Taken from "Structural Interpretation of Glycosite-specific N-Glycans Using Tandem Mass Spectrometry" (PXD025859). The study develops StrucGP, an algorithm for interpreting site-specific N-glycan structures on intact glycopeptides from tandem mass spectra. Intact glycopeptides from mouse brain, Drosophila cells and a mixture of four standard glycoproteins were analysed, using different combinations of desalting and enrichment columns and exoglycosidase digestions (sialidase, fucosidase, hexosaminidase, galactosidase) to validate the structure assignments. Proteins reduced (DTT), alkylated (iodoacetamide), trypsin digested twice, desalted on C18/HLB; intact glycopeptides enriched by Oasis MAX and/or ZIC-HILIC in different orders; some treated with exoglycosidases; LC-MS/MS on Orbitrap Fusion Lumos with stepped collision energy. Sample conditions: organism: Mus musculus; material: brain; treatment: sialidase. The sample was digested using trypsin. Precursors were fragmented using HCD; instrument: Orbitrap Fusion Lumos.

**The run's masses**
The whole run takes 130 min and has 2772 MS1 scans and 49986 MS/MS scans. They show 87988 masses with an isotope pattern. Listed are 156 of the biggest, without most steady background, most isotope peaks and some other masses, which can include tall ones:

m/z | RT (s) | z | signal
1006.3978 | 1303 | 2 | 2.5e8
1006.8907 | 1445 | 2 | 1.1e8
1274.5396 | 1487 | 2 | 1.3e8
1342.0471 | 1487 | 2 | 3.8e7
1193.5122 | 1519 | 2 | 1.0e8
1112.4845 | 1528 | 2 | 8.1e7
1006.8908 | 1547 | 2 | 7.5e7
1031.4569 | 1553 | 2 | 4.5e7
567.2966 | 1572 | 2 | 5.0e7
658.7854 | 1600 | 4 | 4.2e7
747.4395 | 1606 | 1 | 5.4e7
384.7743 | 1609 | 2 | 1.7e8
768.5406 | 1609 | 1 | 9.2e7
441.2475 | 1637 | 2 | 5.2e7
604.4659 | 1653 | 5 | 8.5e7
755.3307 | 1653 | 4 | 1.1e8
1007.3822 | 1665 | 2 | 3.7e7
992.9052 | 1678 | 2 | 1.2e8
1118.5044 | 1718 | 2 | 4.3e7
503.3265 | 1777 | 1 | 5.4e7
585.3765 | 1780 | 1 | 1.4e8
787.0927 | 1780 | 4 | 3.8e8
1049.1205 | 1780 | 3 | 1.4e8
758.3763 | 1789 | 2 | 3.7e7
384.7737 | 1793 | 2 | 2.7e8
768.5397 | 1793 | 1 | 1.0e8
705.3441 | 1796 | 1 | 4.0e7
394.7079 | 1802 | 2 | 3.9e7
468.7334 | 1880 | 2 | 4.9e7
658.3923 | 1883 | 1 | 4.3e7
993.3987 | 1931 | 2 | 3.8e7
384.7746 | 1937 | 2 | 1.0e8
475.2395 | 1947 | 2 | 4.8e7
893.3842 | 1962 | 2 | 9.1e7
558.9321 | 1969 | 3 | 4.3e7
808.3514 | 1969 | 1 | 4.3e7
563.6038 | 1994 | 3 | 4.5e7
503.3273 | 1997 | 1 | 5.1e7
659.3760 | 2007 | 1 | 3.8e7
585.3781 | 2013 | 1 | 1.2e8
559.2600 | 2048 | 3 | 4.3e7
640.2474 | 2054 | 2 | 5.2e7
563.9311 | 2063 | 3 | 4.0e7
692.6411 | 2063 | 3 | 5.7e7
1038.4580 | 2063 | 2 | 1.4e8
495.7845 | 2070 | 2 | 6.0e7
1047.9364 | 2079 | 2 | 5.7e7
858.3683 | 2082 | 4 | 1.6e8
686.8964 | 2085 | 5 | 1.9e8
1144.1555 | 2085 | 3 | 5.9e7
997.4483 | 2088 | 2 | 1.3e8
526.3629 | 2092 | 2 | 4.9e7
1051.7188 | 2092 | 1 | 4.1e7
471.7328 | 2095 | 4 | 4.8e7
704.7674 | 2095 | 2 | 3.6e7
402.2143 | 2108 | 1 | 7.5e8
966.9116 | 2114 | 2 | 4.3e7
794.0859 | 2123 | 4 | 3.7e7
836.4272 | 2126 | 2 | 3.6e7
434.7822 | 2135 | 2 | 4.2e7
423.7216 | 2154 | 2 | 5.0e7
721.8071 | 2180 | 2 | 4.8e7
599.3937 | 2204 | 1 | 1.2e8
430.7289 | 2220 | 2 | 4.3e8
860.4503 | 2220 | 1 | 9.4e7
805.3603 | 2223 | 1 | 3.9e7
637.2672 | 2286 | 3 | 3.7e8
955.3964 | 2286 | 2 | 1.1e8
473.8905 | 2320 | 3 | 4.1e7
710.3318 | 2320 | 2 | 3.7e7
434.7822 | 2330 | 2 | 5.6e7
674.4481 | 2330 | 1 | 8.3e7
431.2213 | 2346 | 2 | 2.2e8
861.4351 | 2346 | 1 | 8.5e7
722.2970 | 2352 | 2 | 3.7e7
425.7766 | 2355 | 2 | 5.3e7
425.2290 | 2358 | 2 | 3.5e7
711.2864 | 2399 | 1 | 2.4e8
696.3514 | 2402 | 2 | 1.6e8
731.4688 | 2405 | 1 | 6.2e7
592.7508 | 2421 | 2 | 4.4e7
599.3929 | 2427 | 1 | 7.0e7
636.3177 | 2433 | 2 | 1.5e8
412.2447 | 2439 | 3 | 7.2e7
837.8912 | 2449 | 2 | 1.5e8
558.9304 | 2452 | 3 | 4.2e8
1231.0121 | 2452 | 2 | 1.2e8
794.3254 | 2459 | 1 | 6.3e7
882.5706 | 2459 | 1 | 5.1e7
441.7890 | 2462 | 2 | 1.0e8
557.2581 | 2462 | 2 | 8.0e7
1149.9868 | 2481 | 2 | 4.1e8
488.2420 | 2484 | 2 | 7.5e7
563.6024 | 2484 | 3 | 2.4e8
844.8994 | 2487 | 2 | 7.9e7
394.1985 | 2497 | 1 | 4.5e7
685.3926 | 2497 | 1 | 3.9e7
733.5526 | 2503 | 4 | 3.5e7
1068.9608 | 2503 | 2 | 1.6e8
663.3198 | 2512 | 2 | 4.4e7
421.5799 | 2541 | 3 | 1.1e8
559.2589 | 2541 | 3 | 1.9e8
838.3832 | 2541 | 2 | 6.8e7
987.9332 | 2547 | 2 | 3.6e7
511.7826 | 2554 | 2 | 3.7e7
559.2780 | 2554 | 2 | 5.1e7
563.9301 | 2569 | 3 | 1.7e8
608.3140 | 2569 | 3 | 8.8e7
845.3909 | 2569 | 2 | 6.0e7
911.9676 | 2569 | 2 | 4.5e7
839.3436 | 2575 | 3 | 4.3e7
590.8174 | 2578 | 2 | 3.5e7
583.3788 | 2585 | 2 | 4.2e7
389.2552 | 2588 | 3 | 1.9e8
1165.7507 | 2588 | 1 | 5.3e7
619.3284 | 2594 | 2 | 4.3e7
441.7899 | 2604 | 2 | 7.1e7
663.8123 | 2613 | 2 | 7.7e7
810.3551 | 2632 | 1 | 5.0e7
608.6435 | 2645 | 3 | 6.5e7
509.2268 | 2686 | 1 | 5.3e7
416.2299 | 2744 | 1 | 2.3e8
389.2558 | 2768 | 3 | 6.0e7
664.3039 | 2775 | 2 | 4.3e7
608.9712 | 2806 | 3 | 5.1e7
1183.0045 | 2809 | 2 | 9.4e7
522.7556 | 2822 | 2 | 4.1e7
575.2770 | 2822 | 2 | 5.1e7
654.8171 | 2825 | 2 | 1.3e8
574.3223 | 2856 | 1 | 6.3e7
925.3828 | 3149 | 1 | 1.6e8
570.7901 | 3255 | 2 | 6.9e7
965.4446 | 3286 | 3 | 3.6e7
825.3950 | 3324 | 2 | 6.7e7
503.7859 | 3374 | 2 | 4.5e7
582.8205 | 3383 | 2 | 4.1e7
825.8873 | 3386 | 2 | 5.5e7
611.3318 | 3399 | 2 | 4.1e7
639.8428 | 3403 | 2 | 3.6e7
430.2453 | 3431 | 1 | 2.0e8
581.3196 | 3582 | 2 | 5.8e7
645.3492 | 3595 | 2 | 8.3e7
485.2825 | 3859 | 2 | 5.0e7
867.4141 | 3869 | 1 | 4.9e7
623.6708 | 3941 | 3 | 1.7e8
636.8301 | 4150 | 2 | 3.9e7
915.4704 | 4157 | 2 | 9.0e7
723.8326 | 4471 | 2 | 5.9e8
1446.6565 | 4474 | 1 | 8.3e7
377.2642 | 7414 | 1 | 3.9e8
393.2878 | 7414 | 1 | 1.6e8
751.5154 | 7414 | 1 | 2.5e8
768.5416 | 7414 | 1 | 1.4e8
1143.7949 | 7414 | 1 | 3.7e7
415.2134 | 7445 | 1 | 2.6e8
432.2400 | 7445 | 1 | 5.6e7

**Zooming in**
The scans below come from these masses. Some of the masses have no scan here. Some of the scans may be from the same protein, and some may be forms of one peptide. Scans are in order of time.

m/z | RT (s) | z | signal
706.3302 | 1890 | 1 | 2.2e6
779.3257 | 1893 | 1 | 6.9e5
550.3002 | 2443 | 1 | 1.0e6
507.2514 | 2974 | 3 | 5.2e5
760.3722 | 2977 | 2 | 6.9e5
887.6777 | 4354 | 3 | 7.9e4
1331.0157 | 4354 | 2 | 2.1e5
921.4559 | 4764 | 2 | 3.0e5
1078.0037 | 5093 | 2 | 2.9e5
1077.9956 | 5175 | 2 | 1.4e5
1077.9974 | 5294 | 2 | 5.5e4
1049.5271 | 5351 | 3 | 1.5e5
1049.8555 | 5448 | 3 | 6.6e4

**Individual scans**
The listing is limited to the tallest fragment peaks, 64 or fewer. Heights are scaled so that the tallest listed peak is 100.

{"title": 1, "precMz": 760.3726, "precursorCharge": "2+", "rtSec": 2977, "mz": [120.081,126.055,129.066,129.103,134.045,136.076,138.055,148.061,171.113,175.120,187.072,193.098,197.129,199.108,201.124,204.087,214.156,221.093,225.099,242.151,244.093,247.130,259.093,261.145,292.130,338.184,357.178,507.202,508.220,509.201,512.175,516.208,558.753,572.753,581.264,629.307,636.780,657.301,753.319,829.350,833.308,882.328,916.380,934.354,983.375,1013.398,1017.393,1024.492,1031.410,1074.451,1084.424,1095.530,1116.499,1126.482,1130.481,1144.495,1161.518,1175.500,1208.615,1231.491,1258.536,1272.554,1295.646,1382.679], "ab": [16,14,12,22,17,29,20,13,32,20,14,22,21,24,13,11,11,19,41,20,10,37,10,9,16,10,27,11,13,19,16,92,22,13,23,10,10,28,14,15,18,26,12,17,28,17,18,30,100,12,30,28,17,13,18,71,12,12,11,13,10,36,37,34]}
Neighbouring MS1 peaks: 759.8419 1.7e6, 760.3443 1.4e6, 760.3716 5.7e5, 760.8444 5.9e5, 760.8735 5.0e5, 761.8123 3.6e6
Likeliest peptide: HSSLAGC[Carbamidomethyl]Q[Deamidated]IINYR
Certainty: 0.90
Annotated peaks: b2 225.099, y11 1295.646, y12 1382.679, y8 1024.492, imm(Y) 136.076, y9 1095.530, y1 175.120, y10 1208.615, y2 338.184

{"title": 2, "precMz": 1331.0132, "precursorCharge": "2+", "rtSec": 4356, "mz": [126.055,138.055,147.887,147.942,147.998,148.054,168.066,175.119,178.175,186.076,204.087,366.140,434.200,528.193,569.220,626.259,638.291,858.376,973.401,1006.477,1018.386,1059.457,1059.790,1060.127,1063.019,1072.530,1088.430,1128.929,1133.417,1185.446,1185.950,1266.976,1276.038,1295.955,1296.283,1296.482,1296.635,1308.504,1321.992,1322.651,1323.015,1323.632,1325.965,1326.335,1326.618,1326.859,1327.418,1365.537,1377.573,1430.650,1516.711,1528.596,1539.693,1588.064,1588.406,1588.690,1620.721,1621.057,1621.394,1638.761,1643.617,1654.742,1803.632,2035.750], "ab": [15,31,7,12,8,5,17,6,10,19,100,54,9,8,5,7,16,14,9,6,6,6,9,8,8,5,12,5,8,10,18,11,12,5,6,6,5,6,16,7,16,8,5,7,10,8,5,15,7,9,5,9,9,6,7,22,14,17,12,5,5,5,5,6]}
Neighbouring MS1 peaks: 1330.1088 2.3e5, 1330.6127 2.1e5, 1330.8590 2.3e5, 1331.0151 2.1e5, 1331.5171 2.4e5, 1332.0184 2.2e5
Likeliest peptide: GAYGGGYGGYDDYGGYN[Deamidated]DGYGFGSDR
Certainty: 0.99
Annotated peaks: y23^2+ isotope 1185.950, prec-H2O^2+ 1321.992, y6 638.291, y13 1365.537, y8 858.376, y10 1088.430, y24^2+ 1266.976, y23^2+ 1185.446, y4 434.200, y9 973.401, y14 1528.596, b12 1133.417, b7 626.259, y19 2035.750, b13 1296.482, y12 1308.504, b11 1018.386, y1 175.119, y15 1643.617, b18 1803.632

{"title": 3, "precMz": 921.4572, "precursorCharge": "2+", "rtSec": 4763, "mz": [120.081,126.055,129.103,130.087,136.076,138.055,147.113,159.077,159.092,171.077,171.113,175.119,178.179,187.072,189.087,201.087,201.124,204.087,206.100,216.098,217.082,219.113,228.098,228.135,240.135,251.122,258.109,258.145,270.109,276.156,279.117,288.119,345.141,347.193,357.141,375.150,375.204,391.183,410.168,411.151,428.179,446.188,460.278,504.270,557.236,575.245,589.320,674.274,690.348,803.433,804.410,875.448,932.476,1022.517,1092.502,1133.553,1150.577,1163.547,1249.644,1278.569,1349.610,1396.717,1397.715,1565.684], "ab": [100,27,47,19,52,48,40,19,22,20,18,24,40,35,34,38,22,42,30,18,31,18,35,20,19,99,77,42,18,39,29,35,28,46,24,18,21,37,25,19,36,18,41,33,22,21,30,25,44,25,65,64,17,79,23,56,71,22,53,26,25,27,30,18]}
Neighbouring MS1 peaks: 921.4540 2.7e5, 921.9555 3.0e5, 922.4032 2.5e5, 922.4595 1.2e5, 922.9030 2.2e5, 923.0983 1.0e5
Likeliest peptide: STGEAFVQFASQEIAEK
Certainty: 0.99
Annotated peaks: imm(F) 120.081, y9 1022.517, int(QE) 258.109, y10 1150.577, y7 804.410, y8 875.448, y10-NH3 1133.553, y11 1249.644, y1-H2O 129.103, y3 347.193, y12-NH3^2+ 690.348, y2-H2O 258.145, y4 460.278, y1 147.113, y2 276.156, int(EA) 201.087, b5-H2O 428.179, int(GE) 187.072, b3-H2O 228.098, int(TGE) 288.119, b2 189.087, y5 589.320, y12 isotope 1397.715, int(SQE) 345.141, y12 1396.717, b4-H2O 357.141, int(FVQ) 375.204, b6-H2O 575.245, b2-H2O 171.077, int(VQ) 228.135, y1-NH3 130.087, int(TG) 159.077, int(TGE-H2O) 270.109, int(SQ) 216.098, b5 446.188, int(AF) 219.113, b4 375.150
Probably mixed in: MFSEADAC[Carbamidomethyl]ELWIDEK, 2+, precursor 922.40. Ions: b2 279.117, y3 391.183, y4 504.270, y6 803.433, y7 932.476, y8 1092.502, y9 1163.547, y10 1278.569, y11 1349.610, y13 1565.684

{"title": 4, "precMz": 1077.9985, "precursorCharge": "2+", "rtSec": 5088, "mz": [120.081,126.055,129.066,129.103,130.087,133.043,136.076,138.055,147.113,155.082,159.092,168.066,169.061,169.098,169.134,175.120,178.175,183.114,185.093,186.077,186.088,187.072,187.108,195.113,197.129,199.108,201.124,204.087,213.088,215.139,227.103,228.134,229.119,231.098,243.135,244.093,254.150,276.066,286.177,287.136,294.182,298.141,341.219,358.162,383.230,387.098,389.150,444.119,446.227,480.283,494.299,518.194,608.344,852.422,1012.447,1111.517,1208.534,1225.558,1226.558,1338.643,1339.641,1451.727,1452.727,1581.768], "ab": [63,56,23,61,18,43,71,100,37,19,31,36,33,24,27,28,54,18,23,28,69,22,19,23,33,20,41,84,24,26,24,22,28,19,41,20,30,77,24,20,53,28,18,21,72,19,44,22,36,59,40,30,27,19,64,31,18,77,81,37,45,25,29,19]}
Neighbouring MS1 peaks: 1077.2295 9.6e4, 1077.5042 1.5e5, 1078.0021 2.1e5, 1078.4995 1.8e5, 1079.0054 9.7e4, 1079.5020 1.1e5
Likeliest peptide: GQC[Carbamidomethyl]DLELINVC[Carbamidomethyl]N[Deamidated]ENSLFK via the M+1 peak
Certainty: 0.75
Annotated peaks: y10 isotope 1226.558, y10 1225.558, b2 186.088, y8 1012.447, imm(F) 120.081, y1-H2O 129.103, y2 294.182, y11 isotope 1339.641, int(C[Carbamidomethyl]DL) 389.150, imm(C(cam)) 133.043, y4 494.299, y1 147.113, y11 1338.643, b2-NH3 169.061, y9 1111.517, int(C[Carbamidomethyl]DLE) 518.194, y12 isotope 1452.727, y5 608.344, y12 1451.727, b4-NH3 444.119, int(DLE) 358.162, y7 852.422, y1-NH3 130.087, int(LIN) 341.219, y10-NH3 1208.534

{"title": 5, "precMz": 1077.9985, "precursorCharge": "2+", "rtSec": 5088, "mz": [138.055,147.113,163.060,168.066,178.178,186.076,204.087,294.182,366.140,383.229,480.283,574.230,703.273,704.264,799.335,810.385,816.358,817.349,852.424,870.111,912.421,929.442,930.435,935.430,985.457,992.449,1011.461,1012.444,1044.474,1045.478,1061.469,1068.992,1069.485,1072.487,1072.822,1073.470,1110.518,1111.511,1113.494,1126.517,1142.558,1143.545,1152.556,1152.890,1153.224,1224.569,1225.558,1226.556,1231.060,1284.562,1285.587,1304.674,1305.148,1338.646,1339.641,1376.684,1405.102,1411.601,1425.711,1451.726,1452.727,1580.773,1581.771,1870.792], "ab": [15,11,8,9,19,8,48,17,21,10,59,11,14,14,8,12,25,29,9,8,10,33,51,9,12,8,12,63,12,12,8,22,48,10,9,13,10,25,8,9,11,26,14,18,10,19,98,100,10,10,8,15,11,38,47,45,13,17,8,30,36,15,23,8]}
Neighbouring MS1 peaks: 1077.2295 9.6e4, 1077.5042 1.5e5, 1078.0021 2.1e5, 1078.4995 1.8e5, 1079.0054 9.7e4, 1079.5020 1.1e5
Likeliest peptide: GQC[Carbamidomethyl]DLELINVC[Carbamidomethyl]N[Deamidated]ENSLFK via the M+1 peak
Certainty: 0.25
Runners-up: GQ[Deamidated]C[Carbamidomethyl]DLELINVC[Carbamidomethyl]N[Deamidated]ENSLFK, 0.20; GQ[Deamidated]C[Carbamidomethyl]DLELINVC[Carbamidomethyl]NEN[Deamidated]SLFK, 0.20; GQC[Carbamidomethyl]DLELIN[Deamidated]VC[Carbamidomethyl]NEN[Deamidated]SLFK, 0.05
Annotated peaks (top candidate): y10 isotope 1226.556, y10 1225.558, y8 1012.444, prec-NH3^2+ isotope 1069.485, y11 isotope 1339.641, y11 1338.646, y12 isotope 1452.727, b8 929.442, y12 1451.726, y9 1111.511, b7 816.358, y13 isotope 1581.771, prec-NH3^2+ 1068.992, y2 294.182, y13 1580.773, b6 703.273, b10 1142.558, b5 574.230, y1 147.113, b8-NH3 912.421, b7-NH3 799.335

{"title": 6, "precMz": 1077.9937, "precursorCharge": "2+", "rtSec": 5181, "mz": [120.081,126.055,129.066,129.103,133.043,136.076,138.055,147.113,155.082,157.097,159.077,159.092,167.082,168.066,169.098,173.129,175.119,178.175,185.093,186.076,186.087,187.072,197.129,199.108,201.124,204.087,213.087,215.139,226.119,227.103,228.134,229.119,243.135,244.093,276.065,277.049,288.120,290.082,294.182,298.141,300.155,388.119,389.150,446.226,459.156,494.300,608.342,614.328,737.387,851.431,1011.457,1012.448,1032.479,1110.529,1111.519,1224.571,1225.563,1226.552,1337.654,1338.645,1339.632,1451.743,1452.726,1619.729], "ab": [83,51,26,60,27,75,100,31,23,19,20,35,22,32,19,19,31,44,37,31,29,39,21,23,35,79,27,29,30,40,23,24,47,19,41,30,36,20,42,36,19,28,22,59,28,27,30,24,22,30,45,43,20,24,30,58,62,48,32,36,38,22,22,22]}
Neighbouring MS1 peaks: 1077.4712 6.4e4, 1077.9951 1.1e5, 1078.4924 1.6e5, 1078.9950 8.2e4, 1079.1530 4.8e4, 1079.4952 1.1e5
Likeliest peptide: GQ[Deamidated]C[Carbamidomethyl]DLELIN[Deamidated]VC[Carbamidomethyl]NENSLFK
Certainty: 0.80
Runners-up: GQC[Carbamidomethyl]DLELIN[Deamidated]VC[Carbamidomethyl]NENSLFK via the M+1 peak, 0.10
The 1 Da shift has two readings: isotope or deamidation.
Annotated peaks (top candidate): imm(F) 120.081, y10 1225.563, y1-H2O 129.103, y8 1011.457, y2 294.182, b2 187.072, y11 1338.645, y1 147.113, y5 608.342, y7 851.431, imm(C(cam)) 133.043, y4 494.300, y9 1110.529, y12 1451.743, y6 737.387, int(C[Carbamidomethyl]DL) 389.150, a2 159.077

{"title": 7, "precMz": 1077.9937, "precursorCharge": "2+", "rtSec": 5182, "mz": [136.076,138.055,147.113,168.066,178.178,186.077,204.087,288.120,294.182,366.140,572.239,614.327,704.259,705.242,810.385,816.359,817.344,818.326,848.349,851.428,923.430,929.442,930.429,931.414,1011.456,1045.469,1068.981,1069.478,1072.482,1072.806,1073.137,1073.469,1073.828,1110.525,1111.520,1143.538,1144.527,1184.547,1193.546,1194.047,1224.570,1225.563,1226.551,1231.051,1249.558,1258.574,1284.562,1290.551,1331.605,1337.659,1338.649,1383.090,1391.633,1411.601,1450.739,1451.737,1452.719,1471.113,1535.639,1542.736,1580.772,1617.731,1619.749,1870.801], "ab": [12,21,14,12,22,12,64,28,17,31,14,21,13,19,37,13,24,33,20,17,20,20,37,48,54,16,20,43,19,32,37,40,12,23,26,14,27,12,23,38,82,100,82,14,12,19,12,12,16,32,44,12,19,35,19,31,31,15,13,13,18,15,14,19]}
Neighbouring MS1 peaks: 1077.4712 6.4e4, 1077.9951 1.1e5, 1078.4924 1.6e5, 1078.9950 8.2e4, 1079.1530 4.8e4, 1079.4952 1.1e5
Likeliest peptide: GQ[Deamidated]C[Carbamidomethyl]DLELIN[Deamidated]VC[Carbamidomethyl]NENSLFK
Certainty: 0.95
Annotated peaks: y10 1225.563, y8 1011.456, y11 1338.649, prec-NH3^2+ 1069.478, b8 930.429, y12 1451.737, b10 1144.527, y9 isotope 1111.520, b7 817.344, y9 1110.525, prec-H2O^2+ 1068.981, y13 1580.772, y2 294.182, y7 851.428, b9 1045.469, y1 147.113, b6 704.259

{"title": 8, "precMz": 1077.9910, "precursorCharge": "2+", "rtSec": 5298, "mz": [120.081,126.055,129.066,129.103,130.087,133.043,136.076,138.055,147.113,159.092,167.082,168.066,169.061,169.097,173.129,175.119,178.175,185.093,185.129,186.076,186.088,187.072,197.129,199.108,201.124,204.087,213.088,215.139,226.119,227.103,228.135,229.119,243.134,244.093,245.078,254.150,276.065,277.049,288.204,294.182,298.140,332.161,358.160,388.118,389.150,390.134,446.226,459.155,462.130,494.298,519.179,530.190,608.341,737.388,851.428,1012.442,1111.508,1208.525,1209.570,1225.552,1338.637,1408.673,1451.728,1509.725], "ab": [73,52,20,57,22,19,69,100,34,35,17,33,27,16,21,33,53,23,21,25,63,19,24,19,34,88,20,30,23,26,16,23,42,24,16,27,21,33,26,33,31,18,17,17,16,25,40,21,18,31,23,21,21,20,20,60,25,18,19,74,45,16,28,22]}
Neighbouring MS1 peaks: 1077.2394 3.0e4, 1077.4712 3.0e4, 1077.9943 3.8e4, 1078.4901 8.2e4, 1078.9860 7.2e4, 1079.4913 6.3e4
Same precursor as scan 7, but 2 min later. A modification may sit on another residue here, which would move the fragments between the two sites. Shared peaks include scan 7's y1, y2, y10, y11 and y12.
Likeliest peptide: GQ[Deamidated]C[Carbamidomethyl]DLELINVC[Carbamidomethyl]N[Deamidated]ENSLFK
Certainty: 0.80
Annotated peaks: y10 1225.552, imm(F) 120.081, y8 1012.442, y1-H2O 129.103, y11 1338.637, y1 147.113, y2 294.182, y4 494.298, y12 1451.728, b2-H2O 169.061, y9 1111.508, y1-NH3 130.087, y5 608.341, y6 737.388, imm(C(cam)) 133.043, b2 187.072, b4 462.130, y10-NH3 1208.525, int(DLE) 358.160, int(C[Carbamidomethyl]DL) 389.150

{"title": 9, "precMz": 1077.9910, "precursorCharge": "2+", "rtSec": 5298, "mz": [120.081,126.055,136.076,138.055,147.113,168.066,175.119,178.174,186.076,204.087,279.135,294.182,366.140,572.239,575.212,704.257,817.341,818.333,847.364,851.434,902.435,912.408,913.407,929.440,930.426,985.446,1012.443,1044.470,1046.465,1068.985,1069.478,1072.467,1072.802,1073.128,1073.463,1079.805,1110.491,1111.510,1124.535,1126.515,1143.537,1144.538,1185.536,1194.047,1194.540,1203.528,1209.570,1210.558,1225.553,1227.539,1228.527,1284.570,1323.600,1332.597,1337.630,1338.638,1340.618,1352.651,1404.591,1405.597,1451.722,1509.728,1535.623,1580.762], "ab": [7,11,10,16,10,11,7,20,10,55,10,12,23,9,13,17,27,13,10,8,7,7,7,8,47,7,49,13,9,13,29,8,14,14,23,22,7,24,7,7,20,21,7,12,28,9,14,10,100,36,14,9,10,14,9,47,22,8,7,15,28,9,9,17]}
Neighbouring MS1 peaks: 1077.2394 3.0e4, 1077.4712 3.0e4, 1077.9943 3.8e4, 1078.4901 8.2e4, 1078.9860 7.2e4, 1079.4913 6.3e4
Likeliest peptide: GQ[Deamidated]C[Carbamidomethyl]DLELINVC[Carbamidomethyl]NEN[Deamidated]SLFK
Certainty: 0.45
Runners-up: GQ[Deamidated]C[Carbamidomethyl]DLELINVC[Carbamidomethyl]N[Deamidated]ENSLFK, 0.40
The site of the modification is ambiguous.
Annotated peaks (top candidate): y10 1225.553, y8 1012.443, b8 930.426, y11 1338.638, prec-NH3^2+ 1069.478, y12 1451.722, b7 817.341, y9 1111.510, b10 isotope 1144.538, b10 1143.537, y13 1580.762, b6 704.257, b5 575.212, prec-H2O^2+ 1068.985, b9 1044.470, y2 294.182, y1 147.113, b10-NH3 1126.515, b8-NH3 913.407, b8-H2O 912.408, imm(F) 120.081, a8 902.435

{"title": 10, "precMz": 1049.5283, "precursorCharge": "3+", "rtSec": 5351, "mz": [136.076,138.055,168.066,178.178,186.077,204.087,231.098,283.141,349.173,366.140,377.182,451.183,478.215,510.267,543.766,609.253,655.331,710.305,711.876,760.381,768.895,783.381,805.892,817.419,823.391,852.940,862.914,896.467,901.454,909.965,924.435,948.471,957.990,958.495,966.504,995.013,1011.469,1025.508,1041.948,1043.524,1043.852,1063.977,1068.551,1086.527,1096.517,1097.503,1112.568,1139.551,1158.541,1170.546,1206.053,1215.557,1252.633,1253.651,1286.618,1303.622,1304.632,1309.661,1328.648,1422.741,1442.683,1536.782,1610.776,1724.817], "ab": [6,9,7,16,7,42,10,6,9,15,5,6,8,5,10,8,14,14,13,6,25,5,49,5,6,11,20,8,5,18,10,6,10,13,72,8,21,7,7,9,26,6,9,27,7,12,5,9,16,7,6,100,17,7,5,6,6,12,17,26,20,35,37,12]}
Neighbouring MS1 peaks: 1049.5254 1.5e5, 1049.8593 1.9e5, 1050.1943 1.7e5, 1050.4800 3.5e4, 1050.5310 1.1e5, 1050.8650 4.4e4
Likeliest peptide: FQEHLQLQ[Deamidated]NLGINPANIGFSTLTMESDK
Certainty: 0.95
Annotated peaks: y11 1215.557, b17^2+ 966.504, y15^2+ 805.892, y15 1610.776, b13 1536.782, b12 1422.741, prec-NH3^3+ 1043.852, b13^2+ 768.895, y9 1011.469, y16^2+ 862.914, y13 1442.683, b16^2+ 909.965, y12 1328.648, b10 1252.633, y10 1158.541, y6 710.305, b17-NH3^2+ isotope 958.495, b12^2+ 711.876, b11 1309.661, y16 1724.817, b15^2+ 852.940, y8 924.435, y4-NH3^2+ 231.098, b17-NH3^2+ 957.990, y3 349.173, b9 1139.551, b19^2+ 1068.551, prec-H2O^3+ 1043.524, b7 896.467, y5 609.253, y4 478.215, b18^2+ 995.013, b8 1025.508, y7 823.391, b13-NH3^2+ 760.381, int(NPA) 283.141, b14^2+ 817.419, b16-NH3^2+ 901.454, a3 377.182, b6 783.381

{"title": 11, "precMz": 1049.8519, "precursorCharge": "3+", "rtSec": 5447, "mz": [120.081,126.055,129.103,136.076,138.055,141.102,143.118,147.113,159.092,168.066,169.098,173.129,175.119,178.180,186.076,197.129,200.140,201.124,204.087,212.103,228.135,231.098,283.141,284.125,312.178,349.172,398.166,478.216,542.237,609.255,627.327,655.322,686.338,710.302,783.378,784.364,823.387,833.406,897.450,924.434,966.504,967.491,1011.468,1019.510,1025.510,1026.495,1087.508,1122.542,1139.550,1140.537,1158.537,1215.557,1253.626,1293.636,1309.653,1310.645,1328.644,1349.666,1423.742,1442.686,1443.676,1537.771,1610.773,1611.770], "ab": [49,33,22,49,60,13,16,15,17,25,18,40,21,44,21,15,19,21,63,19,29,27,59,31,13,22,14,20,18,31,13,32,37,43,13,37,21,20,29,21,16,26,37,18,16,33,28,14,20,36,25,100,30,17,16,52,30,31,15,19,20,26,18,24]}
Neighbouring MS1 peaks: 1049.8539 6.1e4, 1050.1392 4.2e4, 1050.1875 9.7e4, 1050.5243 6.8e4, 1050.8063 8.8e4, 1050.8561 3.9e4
Likeliest peptide: FQEHLQ[Deamidated]LQ[Deamidated]NLGINPANIGFSTLTMESDK
Certainty: 0.50
Runners-up: FQEHLQ[Deamidated]LQN[Deamidated]LGINPANIGFSTLTMESDK, 0.50
The site of the modification is ambiguous.
Annotated peaks (top candidate): y11 1215.557, int(NPA) 283.141, b11 1310.645, imm(F) 120.081, y6 710.302, y9 1011.468, b6 784.364, b9 1140.537, b8 1026.495, b5 655.322, y5 609.255, b10 1253.626, y12 1328.644, int(NL) 228.135, b7 897.450, y4-NH3^2+ 231.098, b13 1537.771, y10 1158.537, y15 isotope 1611.770, y1-H2O 129.103, y3 349.172, y7 823.387, y8 924.434, y4 478.216, int(NL-CO) 200.140, y13 1442.686, int(NP) 212.103, int(PA) 169.098, y15 1610.773, b4 542.237, y1 147.113, b12 1423.742, int(PA-CO) 141.102, a5 627.327

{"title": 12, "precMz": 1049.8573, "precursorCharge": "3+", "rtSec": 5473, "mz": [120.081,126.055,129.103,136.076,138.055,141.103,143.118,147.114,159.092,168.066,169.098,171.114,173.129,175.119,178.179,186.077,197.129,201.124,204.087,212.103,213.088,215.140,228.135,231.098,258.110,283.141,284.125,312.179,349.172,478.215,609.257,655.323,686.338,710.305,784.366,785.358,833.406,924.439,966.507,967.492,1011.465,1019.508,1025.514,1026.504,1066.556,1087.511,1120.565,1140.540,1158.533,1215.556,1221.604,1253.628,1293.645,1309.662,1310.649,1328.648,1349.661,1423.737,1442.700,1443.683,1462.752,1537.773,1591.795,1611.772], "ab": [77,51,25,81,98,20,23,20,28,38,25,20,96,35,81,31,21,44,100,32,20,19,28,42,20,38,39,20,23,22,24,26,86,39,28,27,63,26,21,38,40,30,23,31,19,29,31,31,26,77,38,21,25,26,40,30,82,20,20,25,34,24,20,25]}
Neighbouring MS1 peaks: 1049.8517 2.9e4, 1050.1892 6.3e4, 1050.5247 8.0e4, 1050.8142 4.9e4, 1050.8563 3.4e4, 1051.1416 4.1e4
Likeliest peptide: FQEHLQ[Deamidated]LQ[Deamidated]NLGINPANIGFSTLTMESDK
Certainty: 0.45
Runners-up: FQEHLQ[Deamidated]LQN[Deamidated]LGINPANIGFSTLTMESDK, 0.45
The site of the modification is ambiguous.
Annotated peaks (top candidate): y11 1215.556, imm(F) 120.081, y4-NH3^2+ 231.098, b11 1310.649, y9 1011.465, y6 710.305, int(NPA) 283.141, b9 1140.540, b8 1026.504, y12 1328.648, b6 784.366, b5 655.323, y8 924.439, y10 1158.533, y1-H2O 129.103, b26^2+ 1443.683, y5 609.257, b13 1537.773, y3 349.172, y4 478.215, b10 1253.628, y13 1442.700, y1 147.114, b12 1423.737

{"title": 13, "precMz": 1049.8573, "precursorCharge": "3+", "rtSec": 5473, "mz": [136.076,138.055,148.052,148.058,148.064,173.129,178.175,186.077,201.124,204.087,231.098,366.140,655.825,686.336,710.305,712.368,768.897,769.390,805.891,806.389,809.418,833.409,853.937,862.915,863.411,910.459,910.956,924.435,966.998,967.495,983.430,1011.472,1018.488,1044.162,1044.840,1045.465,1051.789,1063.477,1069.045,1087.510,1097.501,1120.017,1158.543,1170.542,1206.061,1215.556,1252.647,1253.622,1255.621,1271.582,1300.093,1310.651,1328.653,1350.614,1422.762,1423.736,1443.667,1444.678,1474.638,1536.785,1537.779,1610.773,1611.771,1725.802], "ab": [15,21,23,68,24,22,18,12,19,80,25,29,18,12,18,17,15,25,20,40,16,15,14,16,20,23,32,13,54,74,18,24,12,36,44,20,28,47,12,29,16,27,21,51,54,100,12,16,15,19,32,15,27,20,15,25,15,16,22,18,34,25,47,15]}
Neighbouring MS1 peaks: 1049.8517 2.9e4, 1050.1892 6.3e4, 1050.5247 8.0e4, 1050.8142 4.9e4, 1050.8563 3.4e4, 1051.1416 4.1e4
Likeliest peptide: FQ[Deamidated]EHLQLQ[Deamidated]NLGINPANIGFSTLTMESDK
Certainty: 0.20
Runners-up: FQEHLQ[Deamidated]LQ[Deamidated]NLGINPANIGFSTLTMESDK, 0.20; FQ[Deamidated]EHLQ[Deamidated]LQNLGINPANIGFSTLTMESDK, 0.15; FQEHLQLQ[Deamidated]N[Deamidated]LGINPANIGFSTLTMESDK, 0.10
The site of the modification is ambiguous.
Annotated peaks (top candidate): y11 1215.556, b17^2+ isotope 967.495, b17^2+ 966.998, y15 isotope 1611.771, b13 1537.779, y17-NH3^2+ 910.956, y12 1328.653, y15 1610.773, b12 1423.736, b13^2+ 769.390, y4-NH3^2+ 231.098, y9 1011.472, b16^2+ 910.459, y10 1158.543, y16^2+ isotope 863.411, y15^2+ 805.891, b11^2+ 655.825, y6 710.305, b12^2+ 712.368, b10 1253.622, y16^2+ 862.915, b11 1310.651, y8 924.435, b19^2+ 1069.045

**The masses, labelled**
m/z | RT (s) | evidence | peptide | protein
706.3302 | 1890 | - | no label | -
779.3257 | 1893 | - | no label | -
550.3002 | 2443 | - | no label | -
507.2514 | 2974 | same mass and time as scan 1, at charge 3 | HSSLAGC[Carbamidomethyl]Q[Deamidated]IINYR | Cltc
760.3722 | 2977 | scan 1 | HSSLAGC[Carbamidomethyl]Q[Deamidated]IINYR | Cltc
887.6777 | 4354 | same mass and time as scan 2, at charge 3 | GAYGGGYGGYDDYGGYN[Deamidated]DGYGFGSDR | Hnrnph2
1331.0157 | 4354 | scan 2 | GAYGGGYGGYDDYGGYN[Deamidated]DGYGFGSDR | Hnrnph2
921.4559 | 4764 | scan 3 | STGEAFVQFASQEIAEK | Hnrnph2 (or a close relative)
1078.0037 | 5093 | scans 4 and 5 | GQC[Carbamidomethyl]DLELINVC[Carbamidomethyl]N[Deamidated]ENSLFK via the M+1 peak (uncertain) | Cltc, if the peptide is right
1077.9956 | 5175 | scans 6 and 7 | GQ[Deamidated]C[Carbamidomethyl]DLELIN[Deamidated]VC[Carbamidomethyl]NENSLFK | Cltc
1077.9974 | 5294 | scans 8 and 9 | GQ[Deamidated]C[Carbamidomethyl]DLELINVC[Carbamidomethyl]N[Deamidated]ENSLFK (uncertain) | Cltc, if the peptide is right
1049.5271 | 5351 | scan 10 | FQEHLQLQ[Deamidated]NLGINPANIGFSTLTMESDK | Cltc
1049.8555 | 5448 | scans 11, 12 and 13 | FQEHLQ[Deamidated]LQ[Deamidated]NLGINPANIGFSTLTMESDK (site uncertain) | Cltc

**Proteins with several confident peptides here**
- Scans 1, 6, 7, 9, 10, 11 and 12: 3 peptides of Clathrin heavy chain 1 (Cltc, Q68FD5). These scans cover residues 9-36, 145-157 and 924-941 of its 1675 residues. Scans 4, 5, 8 and 13 may belong here too.
- Scans 2 and 3: 2 peptides of Heterogeneous nuclear ribonucleoprotein H2 (Hnrnph2, P70333). These scans cover residues 151-167 and 234-259 of its 449 residues. 1 of the peptides could also come from a close relative.